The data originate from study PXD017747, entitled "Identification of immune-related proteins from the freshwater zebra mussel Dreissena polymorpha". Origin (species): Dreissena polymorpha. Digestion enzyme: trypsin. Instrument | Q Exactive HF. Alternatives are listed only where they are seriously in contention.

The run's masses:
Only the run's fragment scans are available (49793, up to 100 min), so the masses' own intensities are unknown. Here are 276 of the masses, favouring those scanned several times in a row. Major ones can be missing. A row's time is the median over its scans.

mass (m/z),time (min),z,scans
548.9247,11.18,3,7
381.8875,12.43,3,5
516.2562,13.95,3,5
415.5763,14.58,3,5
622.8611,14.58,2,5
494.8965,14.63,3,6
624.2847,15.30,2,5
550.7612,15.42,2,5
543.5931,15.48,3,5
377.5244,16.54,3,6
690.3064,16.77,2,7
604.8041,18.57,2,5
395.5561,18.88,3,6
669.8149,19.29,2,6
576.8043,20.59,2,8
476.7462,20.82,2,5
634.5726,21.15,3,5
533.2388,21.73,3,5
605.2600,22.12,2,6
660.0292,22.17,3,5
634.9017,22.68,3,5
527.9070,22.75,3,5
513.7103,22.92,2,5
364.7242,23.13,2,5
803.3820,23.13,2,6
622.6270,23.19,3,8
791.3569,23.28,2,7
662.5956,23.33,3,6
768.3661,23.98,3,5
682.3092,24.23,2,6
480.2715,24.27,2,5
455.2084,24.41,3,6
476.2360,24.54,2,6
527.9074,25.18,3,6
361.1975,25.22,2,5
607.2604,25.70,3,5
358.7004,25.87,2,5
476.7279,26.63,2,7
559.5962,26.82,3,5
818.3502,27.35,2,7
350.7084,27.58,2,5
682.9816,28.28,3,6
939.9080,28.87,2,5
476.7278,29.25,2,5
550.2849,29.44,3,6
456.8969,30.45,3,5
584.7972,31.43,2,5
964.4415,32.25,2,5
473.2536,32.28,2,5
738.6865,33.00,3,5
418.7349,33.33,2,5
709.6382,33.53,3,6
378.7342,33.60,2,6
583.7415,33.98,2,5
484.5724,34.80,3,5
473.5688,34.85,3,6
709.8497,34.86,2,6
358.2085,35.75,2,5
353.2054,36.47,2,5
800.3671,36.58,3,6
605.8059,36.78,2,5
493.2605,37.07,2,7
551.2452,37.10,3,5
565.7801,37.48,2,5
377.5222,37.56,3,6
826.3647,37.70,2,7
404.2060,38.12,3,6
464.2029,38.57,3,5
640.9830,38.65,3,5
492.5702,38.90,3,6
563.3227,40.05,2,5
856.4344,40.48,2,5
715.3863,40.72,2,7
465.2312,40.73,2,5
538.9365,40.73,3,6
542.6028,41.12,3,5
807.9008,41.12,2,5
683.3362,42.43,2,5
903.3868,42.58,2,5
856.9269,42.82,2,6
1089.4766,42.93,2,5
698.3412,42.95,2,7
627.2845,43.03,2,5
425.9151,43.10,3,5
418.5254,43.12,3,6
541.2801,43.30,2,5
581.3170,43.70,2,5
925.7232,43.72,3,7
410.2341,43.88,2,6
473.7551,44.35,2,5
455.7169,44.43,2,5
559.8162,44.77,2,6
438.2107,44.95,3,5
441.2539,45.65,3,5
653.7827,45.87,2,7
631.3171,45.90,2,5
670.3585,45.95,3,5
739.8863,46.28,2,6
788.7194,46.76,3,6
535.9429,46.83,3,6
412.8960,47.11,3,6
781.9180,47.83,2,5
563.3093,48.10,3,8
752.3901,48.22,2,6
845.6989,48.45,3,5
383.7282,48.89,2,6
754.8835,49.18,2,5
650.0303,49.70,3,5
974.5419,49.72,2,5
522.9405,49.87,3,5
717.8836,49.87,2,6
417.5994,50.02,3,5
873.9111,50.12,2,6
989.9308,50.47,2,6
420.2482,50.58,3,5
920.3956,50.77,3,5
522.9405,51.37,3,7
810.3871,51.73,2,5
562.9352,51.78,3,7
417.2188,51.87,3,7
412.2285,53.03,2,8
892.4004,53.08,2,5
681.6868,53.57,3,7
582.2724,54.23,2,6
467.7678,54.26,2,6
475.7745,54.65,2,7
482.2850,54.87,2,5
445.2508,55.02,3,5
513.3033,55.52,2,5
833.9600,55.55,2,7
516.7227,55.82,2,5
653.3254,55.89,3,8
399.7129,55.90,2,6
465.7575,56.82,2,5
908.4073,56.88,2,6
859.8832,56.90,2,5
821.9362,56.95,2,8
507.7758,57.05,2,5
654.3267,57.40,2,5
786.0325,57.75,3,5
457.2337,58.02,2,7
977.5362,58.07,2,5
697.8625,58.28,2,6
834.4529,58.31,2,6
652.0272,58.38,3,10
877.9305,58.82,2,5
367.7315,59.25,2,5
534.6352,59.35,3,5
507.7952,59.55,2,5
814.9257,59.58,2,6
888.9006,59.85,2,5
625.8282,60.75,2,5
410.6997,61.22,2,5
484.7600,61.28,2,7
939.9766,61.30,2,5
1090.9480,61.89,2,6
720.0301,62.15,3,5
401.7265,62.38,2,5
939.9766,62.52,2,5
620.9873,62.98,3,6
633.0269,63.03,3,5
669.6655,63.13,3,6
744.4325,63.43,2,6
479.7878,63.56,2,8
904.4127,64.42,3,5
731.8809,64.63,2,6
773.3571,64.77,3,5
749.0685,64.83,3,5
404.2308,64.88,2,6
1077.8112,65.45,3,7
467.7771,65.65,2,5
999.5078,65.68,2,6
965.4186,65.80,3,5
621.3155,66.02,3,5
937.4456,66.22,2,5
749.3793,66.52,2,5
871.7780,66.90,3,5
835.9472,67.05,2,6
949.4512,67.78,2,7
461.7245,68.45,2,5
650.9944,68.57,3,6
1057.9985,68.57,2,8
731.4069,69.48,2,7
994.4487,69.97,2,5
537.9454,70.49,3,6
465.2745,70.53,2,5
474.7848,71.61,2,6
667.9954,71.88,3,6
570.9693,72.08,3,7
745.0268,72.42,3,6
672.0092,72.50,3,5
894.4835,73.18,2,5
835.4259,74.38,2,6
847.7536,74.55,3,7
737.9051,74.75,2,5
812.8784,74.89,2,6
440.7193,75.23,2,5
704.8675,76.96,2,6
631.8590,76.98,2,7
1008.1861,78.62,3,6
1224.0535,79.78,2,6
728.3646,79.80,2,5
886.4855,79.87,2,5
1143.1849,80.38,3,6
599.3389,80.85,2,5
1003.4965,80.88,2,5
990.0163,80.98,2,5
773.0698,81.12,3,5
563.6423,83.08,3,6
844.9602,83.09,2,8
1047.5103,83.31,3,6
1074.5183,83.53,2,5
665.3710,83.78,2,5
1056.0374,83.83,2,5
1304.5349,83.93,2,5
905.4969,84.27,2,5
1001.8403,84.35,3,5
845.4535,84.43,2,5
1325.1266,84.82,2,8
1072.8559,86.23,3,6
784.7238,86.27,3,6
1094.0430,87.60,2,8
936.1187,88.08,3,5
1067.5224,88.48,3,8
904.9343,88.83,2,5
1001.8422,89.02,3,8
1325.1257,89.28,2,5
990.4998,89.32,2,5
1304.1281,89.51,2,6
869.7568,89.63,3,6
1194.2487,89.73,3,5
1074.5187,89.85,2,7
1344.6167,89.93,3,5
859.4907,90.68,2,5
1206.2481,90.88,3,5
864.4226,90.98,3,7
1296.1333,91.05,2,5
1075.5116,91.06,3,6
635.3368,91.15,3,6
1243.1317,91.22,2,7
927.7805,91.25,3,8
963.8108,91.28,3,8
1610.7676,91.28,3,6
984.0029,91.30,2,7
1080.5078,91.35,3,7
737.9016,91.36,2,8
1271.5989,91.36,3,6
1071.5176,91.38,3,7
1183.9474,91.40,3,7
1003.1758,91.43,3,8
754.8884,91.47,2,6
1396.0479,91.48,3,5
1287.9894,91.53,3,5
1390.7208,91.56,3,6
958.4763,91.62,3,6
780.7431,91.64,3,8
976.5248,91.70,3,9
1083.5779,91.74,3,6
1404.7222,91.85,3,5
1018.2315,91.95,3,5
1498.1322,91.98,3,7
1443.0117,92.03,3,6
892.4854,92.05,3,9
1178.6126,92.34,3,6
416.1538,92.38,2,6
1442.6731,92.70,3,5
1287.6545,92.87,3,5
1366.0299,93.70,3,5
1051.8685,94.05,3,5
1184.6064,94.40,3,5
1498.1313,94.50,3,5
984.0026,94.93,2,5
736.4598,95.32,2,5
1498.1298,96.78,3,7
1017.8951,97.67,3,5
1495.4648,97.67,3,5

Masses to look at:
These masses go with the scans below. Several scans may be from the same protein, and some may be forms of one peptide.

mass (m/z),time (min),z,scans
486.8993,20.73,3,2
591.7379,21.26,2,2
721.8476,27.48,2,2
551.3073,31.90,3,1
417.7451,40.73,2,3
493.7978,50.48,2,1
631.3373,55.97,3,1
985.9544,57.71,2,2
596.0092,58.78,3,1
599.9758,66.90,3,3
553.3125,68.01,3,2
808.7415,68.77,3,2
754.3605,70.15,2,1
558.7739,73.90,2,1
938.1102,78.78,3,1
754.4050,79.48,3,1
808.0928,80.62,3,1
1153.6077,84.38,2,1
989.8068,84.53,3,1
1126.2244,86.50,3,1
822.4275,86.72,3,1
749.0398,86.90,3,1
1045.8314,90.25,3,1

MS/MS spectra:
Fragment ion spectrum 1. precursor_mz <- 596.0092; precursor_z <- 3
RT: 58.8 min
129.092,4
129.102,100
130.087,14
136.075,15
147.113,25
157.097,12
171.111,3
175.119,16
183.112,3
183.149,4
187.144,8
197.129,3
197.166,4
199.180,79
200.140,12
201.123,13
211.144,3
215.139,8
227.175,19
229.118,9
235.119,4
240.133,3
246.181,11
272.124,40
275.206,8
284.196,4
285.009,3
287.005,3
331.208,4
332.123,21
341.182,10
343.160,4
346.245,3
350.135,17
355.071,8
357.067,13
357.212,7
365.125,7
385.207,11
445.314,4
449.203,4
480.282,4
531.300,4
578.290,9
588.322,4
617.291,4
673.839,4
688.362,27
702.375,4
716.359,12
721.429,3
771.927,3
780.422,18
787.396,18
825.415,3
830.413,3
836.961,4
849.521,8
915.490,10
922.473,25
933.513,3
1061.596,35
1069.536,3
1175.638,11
Identified fragments:
147.113 y1
275.206 y2
346.245 y3
445.314 y4
721.429 y6
849.521 y7
1061.596 y9
531.300 y9^2
1175.638 y10
588.322 y10^2
702.375 y12^2
780.422 y14^2
836.961 y15^2
227.175 b2
284.196 b3
129.102 y1-H2O
130.087 y1-NH3
480.282 b5-H2O
199.180 a2
272.124 int. GVD
341.182 int. PDK
343.160 int. DLN
385.207 int. IGVD
617.291 int. PDKFE
716.359 int. PDKFEV
Hits:
1) IIGVDLNPDKFEVAKK [0.99]
Protein: S-(hydroxymethyl)glutathione dehydrogenase (DPMN_032745, A0A9D4M778)

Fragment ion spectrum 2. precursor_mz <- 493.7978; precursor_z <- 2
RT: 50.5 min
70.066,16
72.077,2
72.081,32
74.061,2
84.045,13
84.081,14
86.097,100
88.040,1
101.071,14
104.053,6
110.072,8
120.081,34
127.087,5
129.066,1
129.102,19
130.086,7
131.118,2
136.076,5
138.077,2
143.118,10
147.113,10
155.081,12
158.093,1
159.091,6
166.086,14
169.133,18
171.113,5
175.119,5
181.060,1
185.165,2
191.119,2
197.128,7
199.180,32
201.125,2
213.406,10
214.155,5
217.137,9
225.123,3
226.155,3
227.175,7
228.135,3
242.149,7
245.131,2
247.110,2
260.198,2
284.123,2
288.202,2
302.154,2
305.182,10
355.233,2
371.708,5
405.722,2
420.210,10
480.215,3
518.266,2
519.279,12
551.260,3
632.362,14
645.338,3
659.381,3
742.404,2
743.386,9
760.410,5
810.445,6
Identified fragments:
147.113 y1
305.182 y3
420.210 y4
519.279 y5
632.362 y6
760.410 y7
227.175 b2
355.233 b3
129.102 y1-H2O
130.086 y1-NH3
201.125 y2-NH3
742.404 y7-H2O
743.386 y7-NH3
371.708 y7-H2O^2
199.180 a2
214.155 int. LQ-CO
242.149 int. LQ
72.081 Imm-V
84.045 Imm-Q-NH3
84.081 Imm-K-NH3
86.097 Imm-L/I
88.040 Imm-D
101.071 Imm-Q
Hits:
1) LLQIVDSAK [0.99]
Protein: Beta-hexosaminidase (DPMN_038219, A0A9D4MGN2)

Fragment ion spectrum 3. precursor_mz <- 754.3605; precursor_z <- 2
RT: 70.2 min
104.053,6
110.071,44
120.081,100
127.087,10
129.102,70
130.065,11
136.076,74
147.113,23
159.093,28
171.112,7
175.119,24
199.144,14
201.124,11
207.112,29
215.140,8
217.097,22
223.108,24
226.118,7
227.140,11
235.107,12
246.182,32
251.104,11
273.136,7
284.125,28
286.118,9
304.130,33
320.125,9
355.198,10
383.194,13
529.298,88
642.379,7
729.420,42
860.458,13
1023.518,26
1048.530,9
Identified fragments:
147.113 y1
246.182 y2
529.298 y5
642.379 y6
729.420 y7
860.458 y8
1023.518 y9
235.107 b2
129.102 y1-H2O
217.097 b2-H2O
304.130 b3-H2O
207.112 a2
201.124 int. SL
223.108 int. SY-CO
251.104 int. SY
284.125 int. PAD
383.194 int. PADV
104.053 Imm-M
120.081 Imm-F
136.076 Imm-Y
Hits:
1) FSSYYMSLPADVK [0.99]
Protein: Asparagine synthetase [glutamine-hydrolyzing] (DPMN_014774, A0A9D4NBL2)

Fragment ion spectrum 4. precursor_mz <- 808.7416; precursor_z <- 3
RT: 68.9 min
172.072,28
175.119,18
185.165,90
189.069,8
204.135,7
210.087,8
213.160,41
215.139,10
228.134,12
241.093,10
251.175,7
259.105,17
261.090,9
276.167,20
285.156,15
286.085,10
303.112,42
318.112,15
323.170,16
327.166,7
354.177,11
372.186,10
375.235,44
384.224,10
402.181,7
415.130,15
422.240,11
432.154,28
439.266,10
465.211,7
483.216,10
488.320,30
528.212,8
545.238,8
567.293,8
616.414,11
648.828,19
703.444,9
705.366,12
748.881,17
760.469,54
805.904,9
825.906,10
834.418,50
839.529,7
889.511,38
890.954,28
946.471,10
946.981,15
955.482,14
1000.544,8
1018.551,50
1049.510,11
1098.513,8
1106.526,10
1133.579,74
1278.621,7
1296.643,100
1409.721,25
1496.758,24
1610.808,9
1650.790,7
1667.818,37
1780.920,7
Identified fragments:
175.119 y1
276.167 y2
375.235 y3
488.320 y4
616.414 y5
703.444 y6
760.469 y7
889.511 y8
1018.551 y9
1133.579 y10
567.293 y10^2
1296.643 y11
648.828 y11^2
1409.721 y12
705.366 y12^2
1496.758 y13
748.881 y13^2
1610.808 y14
805.904 y14^2
1667.818 y15
834.418 y15^2
1780.920 y16
890.954 y16^2
955.482 y17^2
1049.510 y19^2
1106.526 y20^2
213.160 b2
384.224 b4
1000.544 y9-H2O
1278.621 y11-H2O
1650.790 y15-NH3
825.906 y15-NH3^2
946.471 y17-H2O^2
185.165 a2
172.072 int. NG
189.069 int. GM
228.134 int. LN
241.093 int. GNS-H2O
259.105 int. GNS
261.090 int. ME
285.156 int. LNG
303.112 int. NGM
318.112 int. GME
372.186 int. IGNS
432.154 int. NGME
Hits:
1) VLNGMEIGNSLYDEEGSKIVTR [0.99]
Protein: Phosphoglycerate kinase (DPMN_103136, A0A9D4H9A4)

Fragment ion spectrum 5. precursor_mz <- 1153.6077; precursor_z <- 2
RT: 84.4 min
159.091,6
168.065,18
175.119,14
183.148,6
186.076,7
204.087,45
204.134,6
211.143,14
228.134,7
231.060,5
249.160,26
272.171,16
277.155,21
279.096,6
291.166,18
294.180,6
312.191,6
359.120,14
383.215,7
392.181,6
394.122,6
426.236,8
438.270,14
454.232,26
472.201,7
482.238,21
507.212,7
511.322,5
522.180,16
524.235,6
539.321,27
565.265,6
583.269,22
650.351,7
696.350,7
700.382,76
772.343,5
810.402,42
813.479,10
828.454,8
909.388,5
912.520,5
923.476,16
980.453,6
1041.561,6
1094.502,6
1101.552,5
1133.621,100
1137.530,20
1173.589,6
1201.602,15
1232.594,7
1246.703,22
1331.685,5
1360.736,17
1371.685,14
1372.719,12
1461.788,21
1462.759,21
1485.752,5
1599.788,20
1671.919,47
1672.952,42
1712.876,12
Identified fragments:
204.134 y2
291.166 y3
454.232 y4
583.269 y5
696.350 y6
810.402 y7
923.476 y8
1133.621 y10
1246.703 y11
1360.736 y12
1461.788 y13
1671.919 y15
277.155 b2
392.181 b3
507.212 b4
1173.589 b10
565.265 y5-H2O
249.160 a2
183.148 int. PL-CO
211.143 int. PL
228.134 int. NL
231.060 int. DD
279.096 int. YD
294.180 int. PLT-H2O
312.191 int. PLT
359.120 int. DDQ
394.122 int. YDD
426.236 int. PLTN
438.270 int. NLPL
522.180 int. YDDQ
539.321 int. PLTNL
Hits:
1) IYDDQPLTNLPLINIEYSGK [0.90]
Protein: Arpin (DPMN_094803, A0A9D4R299)

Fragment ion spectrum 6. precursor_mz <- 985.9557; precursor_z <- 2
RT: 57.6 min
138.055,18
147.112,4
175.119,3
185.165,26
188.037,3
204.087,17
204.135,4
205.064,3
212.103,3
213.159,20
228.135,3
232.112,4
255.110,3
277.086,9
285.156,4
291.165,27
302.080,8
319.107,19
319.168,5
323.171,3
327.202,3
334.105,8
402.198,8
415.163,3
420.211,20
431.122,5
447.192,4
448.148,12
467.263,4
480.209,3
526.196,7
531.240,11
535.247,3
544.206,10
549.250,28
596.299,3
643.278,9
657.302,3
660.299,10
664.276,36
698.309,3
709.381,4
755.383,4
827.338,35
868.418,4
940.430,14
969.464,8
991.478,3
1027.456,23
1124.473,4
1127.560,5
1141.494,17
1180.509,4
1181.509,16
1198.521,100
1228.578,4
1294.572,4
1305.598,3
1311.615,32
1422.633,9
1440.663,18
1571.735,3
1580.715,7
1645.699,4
Identified fragments:
147.112 y1
291.165 y3
420.211 y4
549.250 y5
664.276 y6
827.338 y7
940.430 y8
1027.456 y9
1141.494 y10
1198.521 y11
1311.615 y12
213.159 b2
327.202 b3
660.299 b6
402.198 y4-H2O
531.240 y5-H2O
1124.473 y10-NH3
1180.509 y11-H2O
1294.572 y12-NH3
467.263 b5-CH4SO
596.299 b6-CH4SO
643.278 b6-NH3
755.383 b7-H2O
185.165 a2
205.064 int. GM[Oxidation]
228.135 int. LN
277.086 int. M[Oxidation]E
285.156 int. LNG
319.107 int. NGM[Oxidation]
334.105 int. GM[Oxidation]E
447.192 int. GM[Oxidation]EI
448.148 int. NGM[Oxidation]E
Hits:
1) VLNGM[Oxidation]EIGNSLYDEEGSK [0.99]
Protein: Phosphoglycerate kinase (DPMN_103136, A0A9D4H9A4)

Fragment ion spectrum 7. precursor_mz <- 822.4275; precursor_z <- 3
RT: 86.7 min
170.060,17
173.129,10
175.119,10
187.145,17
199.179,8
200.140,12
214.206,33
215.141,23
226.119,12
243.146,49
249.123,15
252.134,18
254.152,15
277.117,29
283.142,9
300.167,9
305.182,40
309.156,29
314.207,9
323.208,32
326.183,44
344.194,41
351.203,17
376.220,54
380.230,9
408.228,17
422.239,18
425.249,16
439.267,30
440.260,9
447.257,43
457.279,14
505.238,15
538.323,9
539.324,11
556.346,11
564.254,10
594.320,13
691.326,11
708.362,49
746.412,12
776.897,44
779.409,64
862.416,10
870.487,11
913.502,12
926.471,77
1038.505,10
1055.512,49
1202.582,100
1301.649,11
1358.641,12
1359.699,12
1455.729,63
Identified fragments:
305.182 y3
376.220 y4
447.257 y5
594.320 y6
708.362 y7
779.409 y8
926.471 y9
1055.512 y10
1202.582 y11
1301.649 y12
1455.729 y14
776.897 y15^2
862.416 y17^2
243.146 b2
344.194 b3
457.279 b4
556.346 b5
913.502 b8
1038.505 y10-NH3
226.119 b2-NH3
326.183 b3-H2O
439.267 b4-H2O
539.324 b5-NH3
187.145 int. TI-CO
215.141 int. TI
249.123 int. FE-CO
252.134 int. GPP
254.152 int. PGV
277.117 int. FE
309.156 int. GPPG
314.207 int. TIV
351.203 int. PPGV
Hits:
1) AK[Carbamyl]TIVWNGPPGVFEFANFAAGTK [0.90]
Protein: Phosphoglycerate kinase (DPMN_103136, A0A9D4H9A4)

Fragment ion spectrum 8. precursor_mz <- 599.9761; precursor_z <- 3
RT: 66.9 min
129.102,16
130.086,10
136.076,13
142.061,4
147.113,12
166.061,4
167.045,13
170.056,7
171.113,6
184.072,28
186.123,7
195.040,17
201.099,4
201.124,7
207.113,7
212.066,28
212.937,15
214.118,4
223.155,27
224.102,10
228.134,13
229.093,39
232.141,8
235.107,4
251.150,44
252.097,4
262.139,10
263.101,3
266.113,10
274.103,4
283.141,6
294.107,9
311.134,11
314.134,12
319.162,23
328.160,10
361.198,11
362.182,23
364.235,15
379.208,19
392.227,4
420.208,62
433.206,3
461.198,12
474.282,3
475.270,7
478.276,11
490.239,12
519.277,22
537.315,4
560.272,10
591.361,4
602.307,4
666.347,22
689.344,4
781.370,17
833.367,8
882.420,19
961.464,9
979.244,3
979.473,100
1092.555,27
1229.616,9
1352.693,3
Identified fragments:
147.113 y1
262.139 y2
319.162 y3
420.208 y4
519.277 y5
666.347 y6
781.370 y7
882.420 y8
979.473 y9
490.239 y9^2
1092.555 y10
1229.616 y11
229.093 b2
328.160 b3
129.102 y1-H2O
130.086 y1-NH3
961.464 y9-H2O
212.066 b2-NH3
311.134 b3-NH3
201.099 a2
186.123 int. NV-CO
201.124 int. VT
214.118 int. NV
223.155 int. IH-CO
228.134 int. VQ
235.107 int. DF-CO
251.150 int. IH
263.101 int. DF
274.103 int. TGD
314.134 int. PTD
364.235 int. IHL
379.208 int. QIH
478.276 int. VQIH
560.272 int. PTDFV
Hits:
1) NNVQIHLPTDFVTGDK [0.99]
Protein: Phosphoglycerate kinase (DPMN_103136, A0A9D4H9A4)

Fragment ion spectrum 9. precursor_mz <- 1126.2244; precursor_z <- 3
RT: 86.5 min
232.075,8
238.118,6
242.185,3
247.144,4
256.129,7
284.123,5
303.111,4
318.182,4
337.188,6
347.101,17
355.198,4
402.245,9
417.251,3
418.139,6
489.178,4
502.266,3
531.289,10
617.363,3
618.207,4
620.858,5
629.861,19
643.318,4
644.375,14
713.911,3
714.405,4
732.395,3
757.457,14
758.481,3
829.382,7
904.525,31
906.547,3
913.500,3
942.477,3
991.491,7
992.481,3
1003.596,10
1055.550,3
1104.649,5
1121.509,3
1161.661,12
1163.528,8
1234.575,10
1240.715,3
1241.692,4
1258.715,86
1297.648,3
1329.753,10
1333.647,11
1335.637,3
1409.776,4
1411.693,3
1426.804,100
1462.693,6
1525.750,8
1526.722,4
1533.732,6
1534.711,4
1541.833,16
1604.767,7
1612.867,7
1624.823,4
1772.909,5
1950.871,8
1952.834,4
Identified fragments:
402.245 y3
531.289 y4
644.375 y5
757.457 y6
904.525 y7
1003.596 y8
1104.649 y9
1161.661 y10
1258.715 y11
629.861 y11^2
1329.753 y12
1426.804 y13
713.911 y13^2
1541.833 y14
1612.867 y15
1772.909 y16
242.185 b2
617.363 b5
732.395 b6
991.491 b8
1163.528 b10
1234.575 b11
1333.647 b12
1462.693 b13
1533.732 b14
1604.767 b15
1950.871 b18
1240.715 y11-H2O
1241.692 y11-NH3
620.858 y11-H2O^2
1409.776 y13-NH3
232.075 int. AC[Carbamidomethyl]
238.118 int. PGT-H2O
256.129 int. PGT
284.123 int. ADP
303.111 int. AAC[Carbamidomethyl]
347.101 int. C[Carbamidomethyl]AD
355.198 int. PGTV
418.139 int. AC[Carbamidomethyl]AD
502.266 int. PGTVF
Hits:
1) IKFLDDC[Carbamidomethyl]VGDAVEAAC[Carbamidomethyl]ADPAPGTVFLLENLR [0.99]
Protein: Phosphoglycerate kinase (DPMN_103136, A0A9D4H9A4)
Probable co-eluting peptide: VFAFYVNNNQLIADSSFFR, charge 2, m/z 1126.56; its peaks: b2 247.144, b3 318.182, y5 643.318, y7 829.382, y9 1055.550, y11 1297.648, y12 1411.693, y13 1525.750

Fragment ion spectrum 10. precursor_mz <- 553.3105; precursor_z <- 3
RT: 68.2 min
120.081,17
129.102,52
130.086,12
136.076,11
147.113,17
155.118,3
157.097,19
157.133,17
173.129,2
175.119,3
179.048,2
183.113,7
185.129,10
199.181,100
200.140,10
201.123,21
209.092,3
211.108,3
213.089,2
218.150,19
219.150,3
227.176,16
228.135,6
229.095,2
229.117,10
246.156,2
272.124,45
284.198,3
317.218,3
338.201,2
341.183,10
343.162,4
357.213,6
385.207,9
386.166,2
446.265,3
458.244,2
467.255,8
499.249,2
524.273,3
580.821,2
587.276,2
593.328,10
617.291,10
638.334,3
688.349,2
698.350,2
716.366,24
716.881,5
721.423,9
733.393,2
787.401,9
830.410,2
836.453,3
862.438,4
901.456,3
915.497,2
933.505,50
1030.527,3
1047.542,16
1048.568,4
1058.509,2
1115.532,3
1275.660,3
Compared with scan 1, the neutral mass is about 128.10 Da lighter. Recurring here: scan 1's b2, b3 and y1. Moved by the same mass: that scan's y3 to 218.150 (y2 here), y4 to 317.218 (y3 here), y6 to 593.328 (y5 here), y7 to 721.423 (y6 here), y9 to 933.505 (y8 here).
Identified fragments:
147.113 y1
218.150 y2
317.218 y3
446.265 y4
593.328 y5
721.423 y6
836.453 y7
933.505 y8
467.255 y8^2
1047.542 y9
524.273 y9^2
580.821 y10^2
1275.660 y11
638.334 y11^2
227.176 b2
284.198 b3
129.102 y1-H2O
130.086 y1-NH3
200.140 y2-H2O
201.123 y2-NH3
915.497 y8-H2O
458.244 y8-H2O^2
1030.527 y9-NH3
1048.568 b10-NH3
199.181 a2
157.097 int. GV
213.089 int. PD
228.135 int. LN
229.117 int. DL
272.124 int. GVD
341.183 int. PDK
343.162 int. DLN
385.207 int. IGVD
617.291 int. PDKFE
716.366 int. PDKFEV
120.081 Imm-F
Hits:
1) IIGVDLNPDKFEVAK [0.99]
Protein: S-(hydroxymethyl)glutathione dehydrogenase (DPMN_032745, A0A9D4M778)

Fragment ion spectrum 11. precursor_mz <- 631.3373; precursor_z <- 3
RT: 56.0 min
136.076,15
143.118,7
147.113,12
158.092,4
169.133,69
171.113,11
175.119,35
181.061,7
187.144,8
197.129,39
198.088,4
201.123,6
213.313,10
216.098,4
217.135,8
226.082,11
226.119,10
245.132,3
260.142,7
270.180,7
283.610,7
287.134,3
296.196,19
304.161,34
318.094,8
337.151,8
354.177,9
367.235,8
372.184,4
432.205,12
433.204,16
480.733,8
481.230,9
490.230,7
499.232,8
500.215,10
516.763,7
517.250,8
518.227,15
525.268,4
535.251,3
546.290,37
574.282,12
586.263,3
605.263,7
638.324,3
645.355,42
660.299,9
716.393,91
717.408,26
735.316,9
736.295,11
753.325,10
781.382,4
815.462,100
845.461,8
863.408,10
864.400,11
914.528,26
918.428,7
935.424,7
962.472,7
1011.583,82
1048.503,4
Identified fragments:
175.119 y1
304.161 y2
433.204 y3
546.290 y4
645.355 y5
716.393 y6
815.462 y7
914.528 y8
1011.583 y9
372.184 b3
535.251 b4
753.325 b6
158.092 y1-NH3
287.134 y2-NH3
226.082 b2-H2O
354.177 b3-H2O
518.227 b4-NH3
735.316 b6-H2O
736.295 b6-NH3
863.408 b7-H2O
864.400 b7-NH3
432.205 b7-H2O^2
480.733 b8-H2O^2
481.230 b8-NH3^2
216.098 a2
143.118 int. VA-CO
169.133 int. PV-CO
171.113 int. VA
197.129 int. PV
260.142 int. MK
270.180 int. VVA
296.196 int. PVV
367.235 int. PVVA
136.076 Imm-Y
Hits:
1) QDKYSMKPVVAVLEER [0.99]
Protein: Phosphoglycerate kinase (DPMN_103136, A0A9D4H9A4)

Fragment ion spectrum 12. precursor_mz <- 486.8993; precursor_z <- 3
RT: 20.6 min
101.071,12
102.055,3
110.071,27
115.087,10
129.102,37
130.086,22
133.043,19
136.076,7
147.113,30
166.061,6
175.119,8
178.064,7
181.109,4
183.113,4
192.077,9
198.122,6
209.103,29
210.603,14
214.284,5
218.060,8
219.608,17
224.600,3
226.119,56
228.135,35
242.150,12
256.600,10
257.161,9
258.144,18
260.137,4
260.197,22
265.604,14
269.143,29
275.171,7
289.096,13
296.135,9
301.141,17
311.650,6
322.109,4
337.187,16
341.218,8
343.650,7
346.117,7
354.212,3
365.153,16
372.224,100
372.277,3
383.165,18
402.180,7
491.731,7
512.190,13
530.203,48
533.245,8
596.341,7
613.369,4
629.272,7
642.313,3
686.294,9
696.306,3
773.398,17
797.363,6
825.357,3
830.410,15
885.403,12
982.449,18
Identified fragments:
147.113 y1
275.171 y2
372.224 y3
613.369 y5
773.398 y6
830.410 y7
209.103 b2
296.135 b3
383.165 b4
530.203 b5
265.604 b5^2
629.272 b6
686.294 b7
343.650 b7^2
129.102 y1-H2O
130.086 y1-NH3
257.161 y2-H2O
258.144 y2-NH3
354.212 y3-H2O
596.341 y5-NH3
365.153 b4-H2O
512.190 b5-H2O
256.600 b5-H2O^2
181.109 a2
198.122 int. PQ-CO
218.060 int. GC[Carbamidomethyl]
226.119 int. PQ
289.096 int. C[Carbamidomethyl]Q
322.109 int. SSM[Oxidation]
346.117 int. GC[Carbamidomethyl]Q
402.180 int. C[Carbamidomethyl]QL
101.071 Imm-Q
110.071 Imm-H
133.043 Imm-C(cam)
Hits:
1) AHSSM[Oxidation]VGC[Carbamidomethyl]QLPQK [0.99]
Protein: Phosphoglycerate kinase (DPMN_103136, A0A9D4H9A4)
Probable co-eluting peptide: IQVHPGGEC[Carbamidomethyl]VHAR, charge 3, m/z 487.25; its peaks: y1 175.119, b2 242.150, b3 341.218, y5 642.313, y8 885.403, y9 982.449

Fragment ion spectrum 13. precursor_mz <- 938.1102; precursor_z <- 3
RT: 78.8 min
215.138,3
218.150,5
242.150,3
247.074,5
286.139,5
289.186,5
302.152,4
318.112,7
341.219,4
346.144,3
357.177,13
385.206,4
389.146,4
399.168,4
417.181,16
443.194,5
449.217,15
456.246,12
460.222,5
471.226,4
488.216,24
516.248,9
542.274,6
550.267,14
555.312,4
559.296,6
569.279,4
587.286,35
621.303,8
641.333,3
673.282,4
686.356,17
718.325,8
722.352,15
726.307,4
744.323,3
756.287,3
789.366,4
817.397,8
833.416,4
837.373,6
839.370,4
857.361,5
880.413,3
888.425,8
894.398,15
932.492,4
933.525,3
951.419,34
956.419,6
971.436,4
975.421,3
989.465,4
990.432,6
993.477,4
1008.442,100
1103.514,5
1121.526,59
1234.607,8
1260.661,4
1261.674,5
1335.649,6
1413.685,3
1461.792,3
Identified fragments:
218.150 y2
289.186 y3
449.217 y4
550.267 y5
621.303 y6
722.352 y7
837.373 y8
894.398 y9
951.419 y10
1008.442 y11
1121.526 y12
1234.607 y13
1335.649 y14
302.152 b3
417.181 b4
488.216 b5
587.286 b6
686.356 b7
817.397 b8
888.425 b9
990.432 y11-H2O
1103.514 y12-H2O
399.168 b4-H2O
569.279 b6-H2O
460.222 a5
215.138 int. TI
247.074 int. MD
286.139 int. DAV
318.112 int. MDA
341.219 int. IIGG
346.144 int. VMD
385.206 int. DAVV
Hits:
1) AVMDAVVMATENGSTTIIGGGDTATC[Carbamidomethyl]AAK [0.99]
Protein: Phosphoglycerate kinase (DPMN_103136, A0A9D4H9A4)

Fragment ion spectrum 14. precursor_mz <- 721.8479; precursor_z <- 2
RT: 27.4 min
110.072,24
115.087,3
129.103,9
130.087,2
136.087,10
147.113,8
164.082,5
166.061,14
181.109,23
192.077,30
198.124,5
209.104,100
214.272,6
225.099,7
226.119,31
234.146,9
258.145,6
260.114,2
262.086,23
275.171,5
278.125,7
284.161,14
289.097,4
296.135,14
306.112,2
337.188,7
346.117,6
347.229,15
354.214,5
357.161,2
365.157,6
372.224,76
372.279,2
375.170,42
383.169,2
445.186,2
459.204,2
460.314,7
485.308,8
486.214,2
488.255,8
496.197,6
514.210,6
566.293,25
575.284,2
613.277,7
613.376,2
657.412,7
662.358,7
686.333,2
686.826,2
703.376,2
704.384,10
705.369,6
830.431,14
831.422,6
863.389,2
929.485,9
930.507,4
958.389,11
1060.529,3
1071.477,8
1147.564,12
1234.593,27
Relative to scan 12, this peptide measures about 15.99 Da lighter. The peaks in common include scan 12's b2, b3, b4, y1, y2, y3 and y5. Moved by the same mass: scan 12's b5 to 514.210, b6 to 613.277.
Identified fragments:
147.113 y1
275.171 y2
372.224 y3
485.308 y4
613.376 y5
830.431 y7
929.485 y8
1060.529 y9
1147.564 y10
1234.593 y11
686.333 y12^2
209.104 b2
296.135 b3
383.169 b4
514.210 b5
613.277 b6
958.389 b9
1071.477 b10
129.103 y1-H2O
130.087 y1-NH3
258.145 y2-NH3
354.214 y3-H2O
278.125 b3-H2O
365.157 b4-H2O
496.197 b5-H2O
181.109 a2
486.214 a5
198.124 int. PQ-CO
225.099 int. HS
226.119 int. PQ
289.097 int. C[Carbamidomethyl]Q
306.112 int. SSM
346.117 int. GC[Carbamidomethyl]Q
375.170 int. SMVG
445.186 int. VGC[Carbamidomethyl]Q
459.204 int. GC[Carbamidomethyl]QL
110.072 Imm-H
Hits:
1) AHSSMVGC[Carbamidomethyl]QLPQK [0.99]
Protein: Phosphoglycerate kinase (DPMN_103136, A0A9D4H9A4)

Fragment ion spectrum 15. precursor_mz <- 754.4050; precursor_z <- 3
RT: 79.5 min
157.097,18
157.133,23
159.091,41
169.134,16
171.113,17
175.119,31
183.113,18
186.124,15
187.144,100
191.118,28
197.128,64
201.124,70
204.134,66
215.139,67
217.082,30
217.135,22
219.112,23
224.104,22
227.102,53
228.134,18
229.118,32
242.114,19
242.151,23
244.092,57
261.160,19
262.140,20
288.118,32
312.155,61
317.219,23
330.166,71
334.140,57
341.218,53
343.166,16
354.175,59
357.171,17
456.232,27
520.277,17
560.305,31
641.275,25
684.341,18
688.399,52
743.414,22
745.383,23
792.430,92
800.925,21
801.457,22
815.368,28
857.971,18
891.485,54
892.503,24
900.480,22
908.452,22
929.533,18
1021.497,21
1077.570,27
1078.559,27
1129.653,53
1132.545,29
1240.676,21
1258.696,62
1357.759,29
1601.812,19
Identified fragments:
204.134 y2
317.219 y3
560.305 y5
929.533 y8
1129.653 y10
1258.696 y11
1357.759 y12
743.414 y14^2
800.925 y15^2
215.139 b2
330.166 b3
1132.545 b11
186.124 y2-H2O
1240.676 y11-H2O
197.128 b2-H2O
312.155 b3-H2O
187.144 a2
228.134 int. GAV
244.092 int. DGA
288.118 int. TDA
334.140 int. DAF
341.218 int. LQV
Hits:
1) LTDAFLDGAVESLQVK[Methyl]NELGK [0.40]
2) LTDAFLDGAVESLQVKNE[Methyl]LGK [0.10]
Protein: SRCR domain-containing protein (DPMN_153633, A0A9D4FLX2), if the peptide is right

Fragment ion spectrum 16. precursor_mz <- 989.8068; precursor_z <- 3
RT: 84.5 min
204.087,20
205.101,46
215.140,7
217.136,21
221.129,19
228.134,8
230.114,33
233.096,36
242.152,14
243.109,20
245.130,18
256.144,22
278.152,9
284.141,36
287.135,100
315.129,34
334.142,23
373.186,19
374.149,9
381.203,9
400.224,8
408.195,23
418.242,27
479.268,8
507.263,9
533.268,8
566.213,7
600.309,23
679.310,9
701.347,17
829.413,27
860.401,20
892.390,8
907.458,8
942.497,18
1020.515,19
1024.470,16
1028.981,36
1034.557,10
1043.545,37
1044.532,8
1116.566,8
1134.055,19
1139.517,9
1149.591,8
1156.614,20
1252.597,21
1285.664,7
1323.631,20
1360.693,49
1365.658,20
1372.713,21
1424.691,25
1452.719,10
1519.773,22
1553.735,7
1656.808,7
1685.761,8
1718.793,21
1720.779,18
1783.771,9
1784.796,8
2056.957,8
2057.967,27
Identified fragments:
418.242 y3
533.268 y4
1034.557 y8
1149.591 y9
1365.658 y11
1452.719 y12
1553.735 y13
2056.957 y17
1028.981 y17^2
1134.055 y19^2
230.114 b2
287.135 b3
400.224 y3-H2O
1424.691 y24-H2O^2
373.186 int. PFQ
Hits:
1) TQGMPWPLPFQMTSSEDQLFIDKDR [0.90]
Protein: Beta-hexosaminidase (DPMN_038219, A0A9D4MGN2)

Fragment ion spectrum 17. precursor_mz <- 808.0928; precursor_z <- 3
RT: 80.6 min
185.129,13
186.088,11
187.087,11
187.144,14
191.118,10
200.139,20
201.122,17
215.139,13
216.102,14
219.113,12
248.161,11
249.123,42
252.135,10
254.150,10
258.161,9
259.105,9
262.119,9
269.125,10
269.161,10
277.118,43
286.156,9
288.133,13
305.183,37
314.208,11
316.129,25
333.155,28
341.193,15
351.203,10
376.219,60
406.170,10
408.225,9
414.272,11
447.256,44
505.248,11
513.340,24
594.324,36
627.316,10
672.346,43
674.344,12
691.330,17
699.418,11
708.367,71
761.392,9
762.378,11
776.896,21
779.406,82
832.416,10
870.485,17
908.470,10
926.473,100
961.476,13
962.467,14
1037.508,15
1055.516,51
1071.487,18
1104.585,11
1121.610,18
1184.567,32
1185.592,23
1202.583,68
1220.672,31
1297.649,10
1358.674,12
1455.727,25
Against scan 7, the neutral mass is about 43.00 Da lighter. Recurring here: scan 7's y6, y7, y8, y9, y10, y11, y14 and y15^2. Moved by the same mass: scan 7's b2 to 200.139, b4 to 414.272, b5 to 513.340, b8 to 870.485.
Identified fragments:
248.161 y2
305.183 y3
376.219 y4
447.256 y5
594.324 y6
708.367 y7
779.406 y8
926.473 y9
1055.516 y10
1202.583 y11
1358.674 y13
1455.727 y14
776.896 y15^2
200.139 b2
414.272 b4
513.340 b5
699.418 b6
870.485 b8
1121.610 b11
1220.672 b12
761.392 y8-H2O
762.378 y8-NH3
908.470 y9-H2O
1037.508 y10-H2O
1184.567 y11-H2O
1104.585 b11-NH3
186.088 int. AN
187.144 int. TI-CO
191.118 int. FA-CO
215.139 int. TI
219.113 int. FA
249.123 int. FE-CO
252.135 int. GPP
254.150 int. PGV
258.161 int. VW-CO
259.105 int. FE-H2O
262.119 int. NF
269.125 int. NGP
277.118 int. FE
286.156 int. VW
314.208 int. TIV
333.155 int. FAN
351.203 int. PPGV
627.316 int. PPGVFE
Hits:
1) AKTIVWNGPPGVFEFANFAAGTK [0.99]
Protein: Phosphoglycerate kinase (DPMN_103136, A0A9D4H9A4)

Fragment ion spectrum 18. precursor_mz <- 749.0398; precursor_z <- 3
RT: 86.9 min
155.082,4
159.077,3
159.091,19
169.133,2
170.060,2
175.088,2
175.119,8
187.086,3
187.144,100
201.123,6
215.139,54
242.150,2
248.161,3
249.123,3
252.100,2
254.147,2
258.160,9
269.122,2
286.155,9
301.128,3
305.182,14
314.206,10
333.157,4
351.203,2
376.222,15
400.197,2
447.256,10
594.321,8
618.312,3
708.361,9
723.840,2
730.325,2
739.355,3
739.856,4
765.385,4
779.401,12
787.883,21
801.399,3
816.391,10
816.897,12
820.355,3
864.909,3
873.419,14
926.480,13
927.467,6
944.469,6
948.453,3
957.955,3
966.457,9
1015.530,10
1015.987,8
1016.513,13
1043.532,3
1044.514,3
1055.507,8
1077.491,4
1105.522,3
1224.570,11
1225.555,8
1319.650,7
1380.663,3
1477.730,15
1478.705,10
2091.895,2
Compared with scan 17, the neutral mass is about 177.16 Da lighter. Recurring here: that scan's y2, y3, y4, y5, y6, y7, y8 and y9.
Identified fragments:
248.161 y2
305.182 y3
376.222 y4
447.256 y5
594.321 y6
708.361 y7
779.401 y8
926.480 y9
1077.491 y10
1224.570 y11
1380.663 y13
1477.730 y14
739.355 y14^2
787.883 y15^2
816.391 y16^2
873.419 y17^2
966.457 y18^2
1015.987 y19^2
215.139 b2
314.206 b3
1319.650 b12
864.909 y17-NH3^2
957.955 y18-NH3^2
187.144 a2
155.082 int. GP
159.077 int. GT
258.160 int. VW-CO
269.122 int. NGP
286.155 int. VW
301.128 int. WN
333.157 int. FAN
351.203 int. PPGV
400.197 int. VWN
159.091 Imm-W
739.856 y14^2 M+1
816.897 y16^2 M+1
Hits:
1) TIVWNGPPGVFEFANFAAGTK with a sodium ion in place of a proton (+21.982 Da); the site is not settled [0.90]
Protein: Phosphoglycerate kinase (DPMN_103136, A0A9D4H9A4)

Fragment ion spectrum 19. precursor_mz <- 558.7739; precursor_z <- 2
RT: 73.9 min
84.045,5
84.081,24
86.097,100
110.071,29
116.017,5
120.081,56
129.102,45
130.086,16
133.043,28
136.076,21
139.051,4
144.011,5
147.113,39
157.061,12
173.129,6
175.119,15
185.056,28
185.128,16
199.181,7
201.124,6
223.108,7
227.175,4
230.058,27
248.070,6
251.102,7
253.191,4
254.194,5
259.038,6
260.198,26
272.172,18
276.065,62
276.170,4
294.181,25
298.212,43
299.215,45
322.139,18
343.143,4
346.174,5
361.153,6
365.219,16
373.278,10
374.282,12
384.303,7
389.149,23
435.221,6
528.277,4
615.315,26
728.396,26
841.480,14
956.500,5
Identified fragments:
147.113 y1
294.181 y2
365.219 y3
528.277 y4
615.315 y5
728.396 y6
841.480 y7
956.500 y8
276.065 b2
389.149 b3
129.102 y1-H2O
130.086 y1-NH3
276.170 y2-H2O
133.043 a1
248.070 a2
361.153 a3
173.129 int. LS-CO
199.181 int. IL-CO
201.124 int. LS
223.108 int. SY-CO
227.175 int. IL
251.102 int. SY
322.139 int. SYA
435.221 int. LSYA
84.081 Imm-K-NH3
86.097 Imm-L/I
120.081 Imm-F
136.076 Imm-Y
Hits:
1) C[Carbamidomethyl]DILSYAFK [0.99]
Protein: Beta-hexosaminidase (DPMN_038219, A0A9D4MGN2)

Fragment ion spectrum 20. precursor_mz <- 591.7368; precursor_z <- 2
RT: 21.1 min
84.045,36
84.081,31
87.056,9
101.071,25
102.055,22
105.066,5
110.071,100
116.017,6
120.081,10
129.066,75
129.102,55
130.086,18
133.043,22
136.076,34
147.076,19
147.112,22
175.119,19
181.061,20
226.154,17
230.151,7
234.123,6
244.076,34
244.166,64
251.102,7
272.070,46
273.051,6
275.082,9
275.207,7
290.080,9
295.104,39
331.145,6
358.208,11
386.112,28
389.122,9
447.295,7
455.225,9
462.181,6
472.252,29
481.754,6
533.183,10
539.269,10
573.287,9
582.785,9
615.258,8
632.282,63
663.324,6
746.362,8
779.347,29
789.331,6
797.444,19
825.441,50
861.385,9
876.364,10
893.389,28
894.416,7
Identified fragments:
147.112 y1
244.166 y2
358.208 y3
472.252 y4
632.282 y5
779.347 y6
893.389 y7
290.080 b2
129.102 y1-H2O
130.086 y1-NH3
226.154 y2-H2O
455.225 y4-NH3
615.258 y5-NH3
876.364 y7-NH3
272.070 b2-H2O
386.112 b3-H2O
533.183 b4-H2O
102.055 a1
389.122 int. C[Carbamidomethyl]NN
84.045 Imm-E-H2O
84.081 Imm-K-NH3
87.056 Imm-N
120.081 Imm-F
133.043 Imm-C(cam)
Hits:
1) EC[Carbamidomethyl]NFC[Carbamidomethyl]NNPK [0.99]
Protein: S-(hydroxymethyl)glutathione dehydrogenase (DPMN_032745, A0A9D4M778)

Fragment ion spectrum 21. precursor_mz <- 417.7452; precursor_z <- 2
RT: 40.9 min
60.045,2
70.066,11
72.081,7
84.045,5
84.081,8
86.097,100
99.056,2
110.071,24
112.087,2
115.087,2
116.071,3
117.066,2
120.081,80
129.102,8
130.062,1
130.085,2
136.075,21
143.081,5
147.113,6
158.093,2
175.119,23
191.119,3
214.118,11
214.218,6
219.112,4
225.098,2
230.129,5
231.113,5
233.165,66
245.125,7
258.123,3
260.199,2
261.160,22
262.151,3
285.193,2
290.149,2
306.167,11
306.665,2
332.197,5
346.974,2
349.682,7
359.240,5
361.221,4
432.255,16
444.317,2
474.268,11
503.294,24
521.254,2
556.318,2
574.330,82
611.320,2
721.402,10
Identified fragments:
175.119 y1
262.151 y2
361.221 y3
432.255 y4
503.294 y5
574.330 y6
721.402 y7
261.160 b2
332.197 b3
474.268 b5
158.093 y1-NH3
245.125 y2-NH3
556.318 y6-H2O
233.165 a2
115.087 int. AA-CO
143.081 int. AA
191.119 int. FA-CO
214.118 int. AAA
219.112 int. FA
290.149 int. FAA
60.045 Imm-S
72.081 Imm-V
86.097 Imm-L/I
112.087 Imm-R-NH3
120.081 Imm-F
Hits:
1) LFAAAVSR [0.99]
Protein: Phosphoglycerate kinase (DPMN_103136, A0A9D4H9A4)

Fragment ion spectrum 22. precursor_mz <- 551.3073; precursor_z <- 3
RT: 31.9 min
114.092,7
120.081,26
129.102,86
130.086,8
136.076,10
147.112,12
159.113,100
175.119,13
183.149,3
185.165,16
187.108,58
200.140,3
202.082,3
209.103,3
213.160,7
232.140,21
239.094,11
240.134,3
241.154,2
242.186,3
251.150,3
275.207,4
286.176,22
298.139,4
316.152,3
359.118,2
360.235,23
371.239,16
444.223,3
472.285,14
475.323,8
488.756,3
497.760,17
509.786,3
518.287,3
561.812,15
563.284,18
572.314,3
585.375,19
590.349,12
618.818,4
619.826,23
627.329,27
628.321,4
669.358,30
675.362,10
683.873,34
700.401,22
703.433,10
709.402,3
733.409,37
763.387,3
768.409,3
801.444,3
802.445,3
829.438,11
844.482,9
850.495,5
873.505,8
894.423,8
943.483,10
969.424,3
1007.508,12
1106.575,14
Identified fragments:
147.112 y1
360.235 y3
572.314 y5
518.287 y9^2
561.812 y10^2
627.329 y11^2
683.873 y12^2
733.409 y13^2
187.108 b2
286.176 b3
129.102 y1-H2O
130.086 y1-NH3
768.409 y7-NH3
509.786 y9-NH3^2
618.818 y11-NH3^2
159.113 a2
185.165 int. VL-CO
213.160 int. VL
251.150 int. HL
Hits:
1) SVVLMSHLGRPDGRK [0.99]
Protein: Phosphoglycerate kinase (DPMN_103136, A0A9D4H9A4)

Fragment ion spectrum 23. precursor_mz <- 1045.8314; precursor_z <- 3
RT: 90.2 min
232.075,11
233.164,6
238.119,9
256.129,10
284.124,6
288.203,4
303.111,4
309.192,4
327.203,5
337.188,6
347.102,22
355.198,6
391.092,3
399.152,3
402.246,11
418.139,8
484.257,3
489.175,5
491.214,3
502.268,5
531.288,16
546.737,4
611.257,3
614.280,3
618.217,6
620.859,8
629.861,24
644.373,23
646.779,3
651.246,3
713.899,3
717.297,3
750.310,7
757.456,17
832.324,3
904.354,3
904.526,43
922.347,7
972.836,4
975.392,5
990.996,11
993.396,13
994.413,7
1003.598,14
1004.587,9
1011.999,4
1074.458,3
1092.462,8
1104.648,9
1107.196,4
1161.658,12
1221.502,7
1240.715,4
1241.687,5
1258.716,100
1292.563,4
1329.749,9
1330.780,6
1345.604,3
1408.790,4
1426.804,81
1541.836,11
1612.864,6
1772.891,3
Against scan 9, the neutral mass is about 241.18 Da lighter. The peaks in common include scan 9's y11, y11^2, y12, y13, y13^2, y14, y15 and y16. Moved by the same mass: that scan's b6 to 491.214 (b4 here), b8 to 750.310 (b6 here), b10 to 922.347 (b8 here), b11 to 993.396 (b9 here), b12 to 1092.462 (b10 here).
Identified fragments:
288.203 y2
402.246 y3
531.288 y4
644.373 y5
757.456 y6
904.526 y7
1003.598 y8
1104.648 y9
1161.658 y10
1258.716 y11
629.861 y11^2
1329.749 y12
1426.804 y13
713.899 y13^2
1541.836 y14
1612.864 y15
1772.891 y16
491.214 b4
651.246 b5
750.310 b6
922.347 b8
993.396 b9
1092.462 b10
1221.502 b11
1292.563 b12
1240.715 y11-H2O
1241.687 y11-NH3
620.859 y11-H2O^2
1408.790 y13-H2O
904.354 b8-H2O
975.392 b9-H2O
1074.458 b10-H2O
233.164 a2
232.075 int. AC[Carbamidomethyl]
238.119 int. PGT-H2O
256.129 int. PGT
284.124 int. ADP
303.111 int. AAC[Carbamidomethyl]
347.102 int. C[Carbamidomethyl]AD
355.198 int. PGTV
391.092 int. DDC[Carbamidomethyl]
418.139 int. AC[Carbamidomethyl]AD
502.268 int. PGTVF
Hits:
1) FLDDC[Carbamidomethyl]VGDAVEAAC[Carbamidomethyl]ADPAPGTVFLLENLR [0.99]
Protein: Phosphoglycerate kinase (DPMN_103136, A0A9D4H9A4)

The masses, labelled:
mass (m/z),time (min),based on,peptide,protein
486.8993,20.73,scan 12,AHSSM[Oxidation]VGC[Carbamidomethyl]QLPQK,Phosphoglycerate kinase (A0A9D4H9A4)
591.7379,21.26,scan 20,EC[Carbamidomethyl]NFC[Carbamidomethyl]NNPK,S-(hydroxymethyl)glutathione dehydrogenase (A0A9D4M778)
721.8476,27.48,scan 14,AHSSMVGC[Carbamidomethyl]QLPQK,Phosphoglycerate kinase (A0A9D4H9A4)
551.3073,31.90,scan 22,SVVLMSHLGRPDGRK,Phosphoglycerate kinase (A0A9D4H9A4)
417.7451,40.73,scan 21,LFAAAVSR,Phosphoglycerate kinase (A0A9D4H9A4)
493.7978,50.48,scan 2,LLQIVDSAK,Beta-hexosaminidase (A0A9D4MGN2)
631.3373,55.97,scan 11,QDKYSMKPVVAVLEER,Phosphoglycerate kinase (A0A9D4H9A4)
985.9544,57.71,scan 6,VLNGM[Oxidation]EIGNSLYDEEGSK,Phosphoglycerate kinase (A0A9D4H9A4)
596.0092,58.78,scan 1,IIGVDLNPDKFEVAKK,S-(hydroxymethyl)glutathione dehydrogenase (A0A9D4M778)
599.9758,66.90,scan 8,NNVQIHLPTDFVTGDK,Phosphoglycerate kinase (A0A9D4H9A4)
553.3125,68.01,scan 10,IIGVDLNPDKFEVAK,S-(hydroxymethyl)glutathione dehydrogenase (A0A9D4M778)
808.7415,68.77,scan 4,VLNGMEIGNSLYDEEGSKIVTR,Phosphoglycerate kinase (A0A9D4H9A4)
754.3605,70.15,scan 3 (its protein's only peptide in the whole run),FSSYYMSLPADVK,Asparagine synthetase [glutamine-hydrolyzing] (A0A9D4NBL2) (rests on one peptide)
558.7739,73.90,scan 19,C[Carbamidomethyl]DILSYAFK,Beta-hexosaminidase (A0A9D4MGN2)
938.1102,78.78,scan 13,AVMDAVVMATENGSTTIIGGGDTATC[Carbamidomethyl]AAK,Phosphoglycerate kinase (A0A9D4H9A4)
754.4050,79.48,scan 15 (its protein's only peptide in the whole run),LTDAFLDGAVESLQVK[Methyl]NELGK (only a guess),"SRCR domain-containing protein (A0A9D4FLX2), if the peptide is right (rests on one peptide)"
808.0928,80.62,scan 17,AKTIVWNGPPGVFEFANFAAGTK,Phosphoglycerate kinase (A0A9D4H9A4)
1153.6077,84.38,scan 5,IYDDQPLTNLPLINIEYSGK,Arpin (A0A9D4R299)
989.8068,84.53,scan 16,TQGMPWPLPFQMTSSEDQLFIDKDR,Beta-hexosaminidase (A0A9D4MGN2)
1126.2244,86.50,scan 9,IKFLDDC[Carbamidomethyl]VGDAVEAAC[Carbamidomethyl]ADPAPGTVFLLENLR,Phosphoglycerate kinase (A0A9D4H9A4)
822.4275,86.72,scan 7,AK[Carbamyl]TIVWNGPPGVFEFANFAAGTK,Phosphoglycerate kinase (A0A9D4H9A4)
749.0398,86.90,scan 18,TIVWNGPPGVFEFANFAAGTK with a sodium ion in place of a proton (+21.982 Da); the site is not settled,Phosphoglycerate kinase (A0A9D4H9A4)
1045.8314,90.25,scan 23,FLDDC[Carbamidomethyl]VGDAVEAAC[Carbamidomethyl]ADPAPGTVFLLENLR,Phosphoglycerate kinase (A0A9D4H9A4)

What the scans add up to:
- Scans 1, 10 and 20: 3 peptides of S-(hydroxymethyl)glutathione dehydrogenase (DPMN_032745, A0A9D4M778). These scans cover residues 101-109 and 221-236 of its 377 residues.
- Scans 2, 16 and 19: 3 peptides of Beta-hexosaminidase (DPMN_038219, A0A9D4MGN2). These scans cover residues 38-62, 71-79 and 392-400 of its 559 residues.
- Scans 4, 6, 7, 8, 9, 11, 12, 13, 14, 17, 18, 21, 22 and 23: 12 peptides of Phosphoglycerate kinase (DPMN_103136, A0A9D4H9A4). These scans cover residues 56-86, 91-121, 170-182, 245-266, 274-289 and 321-380 of its 415 residues.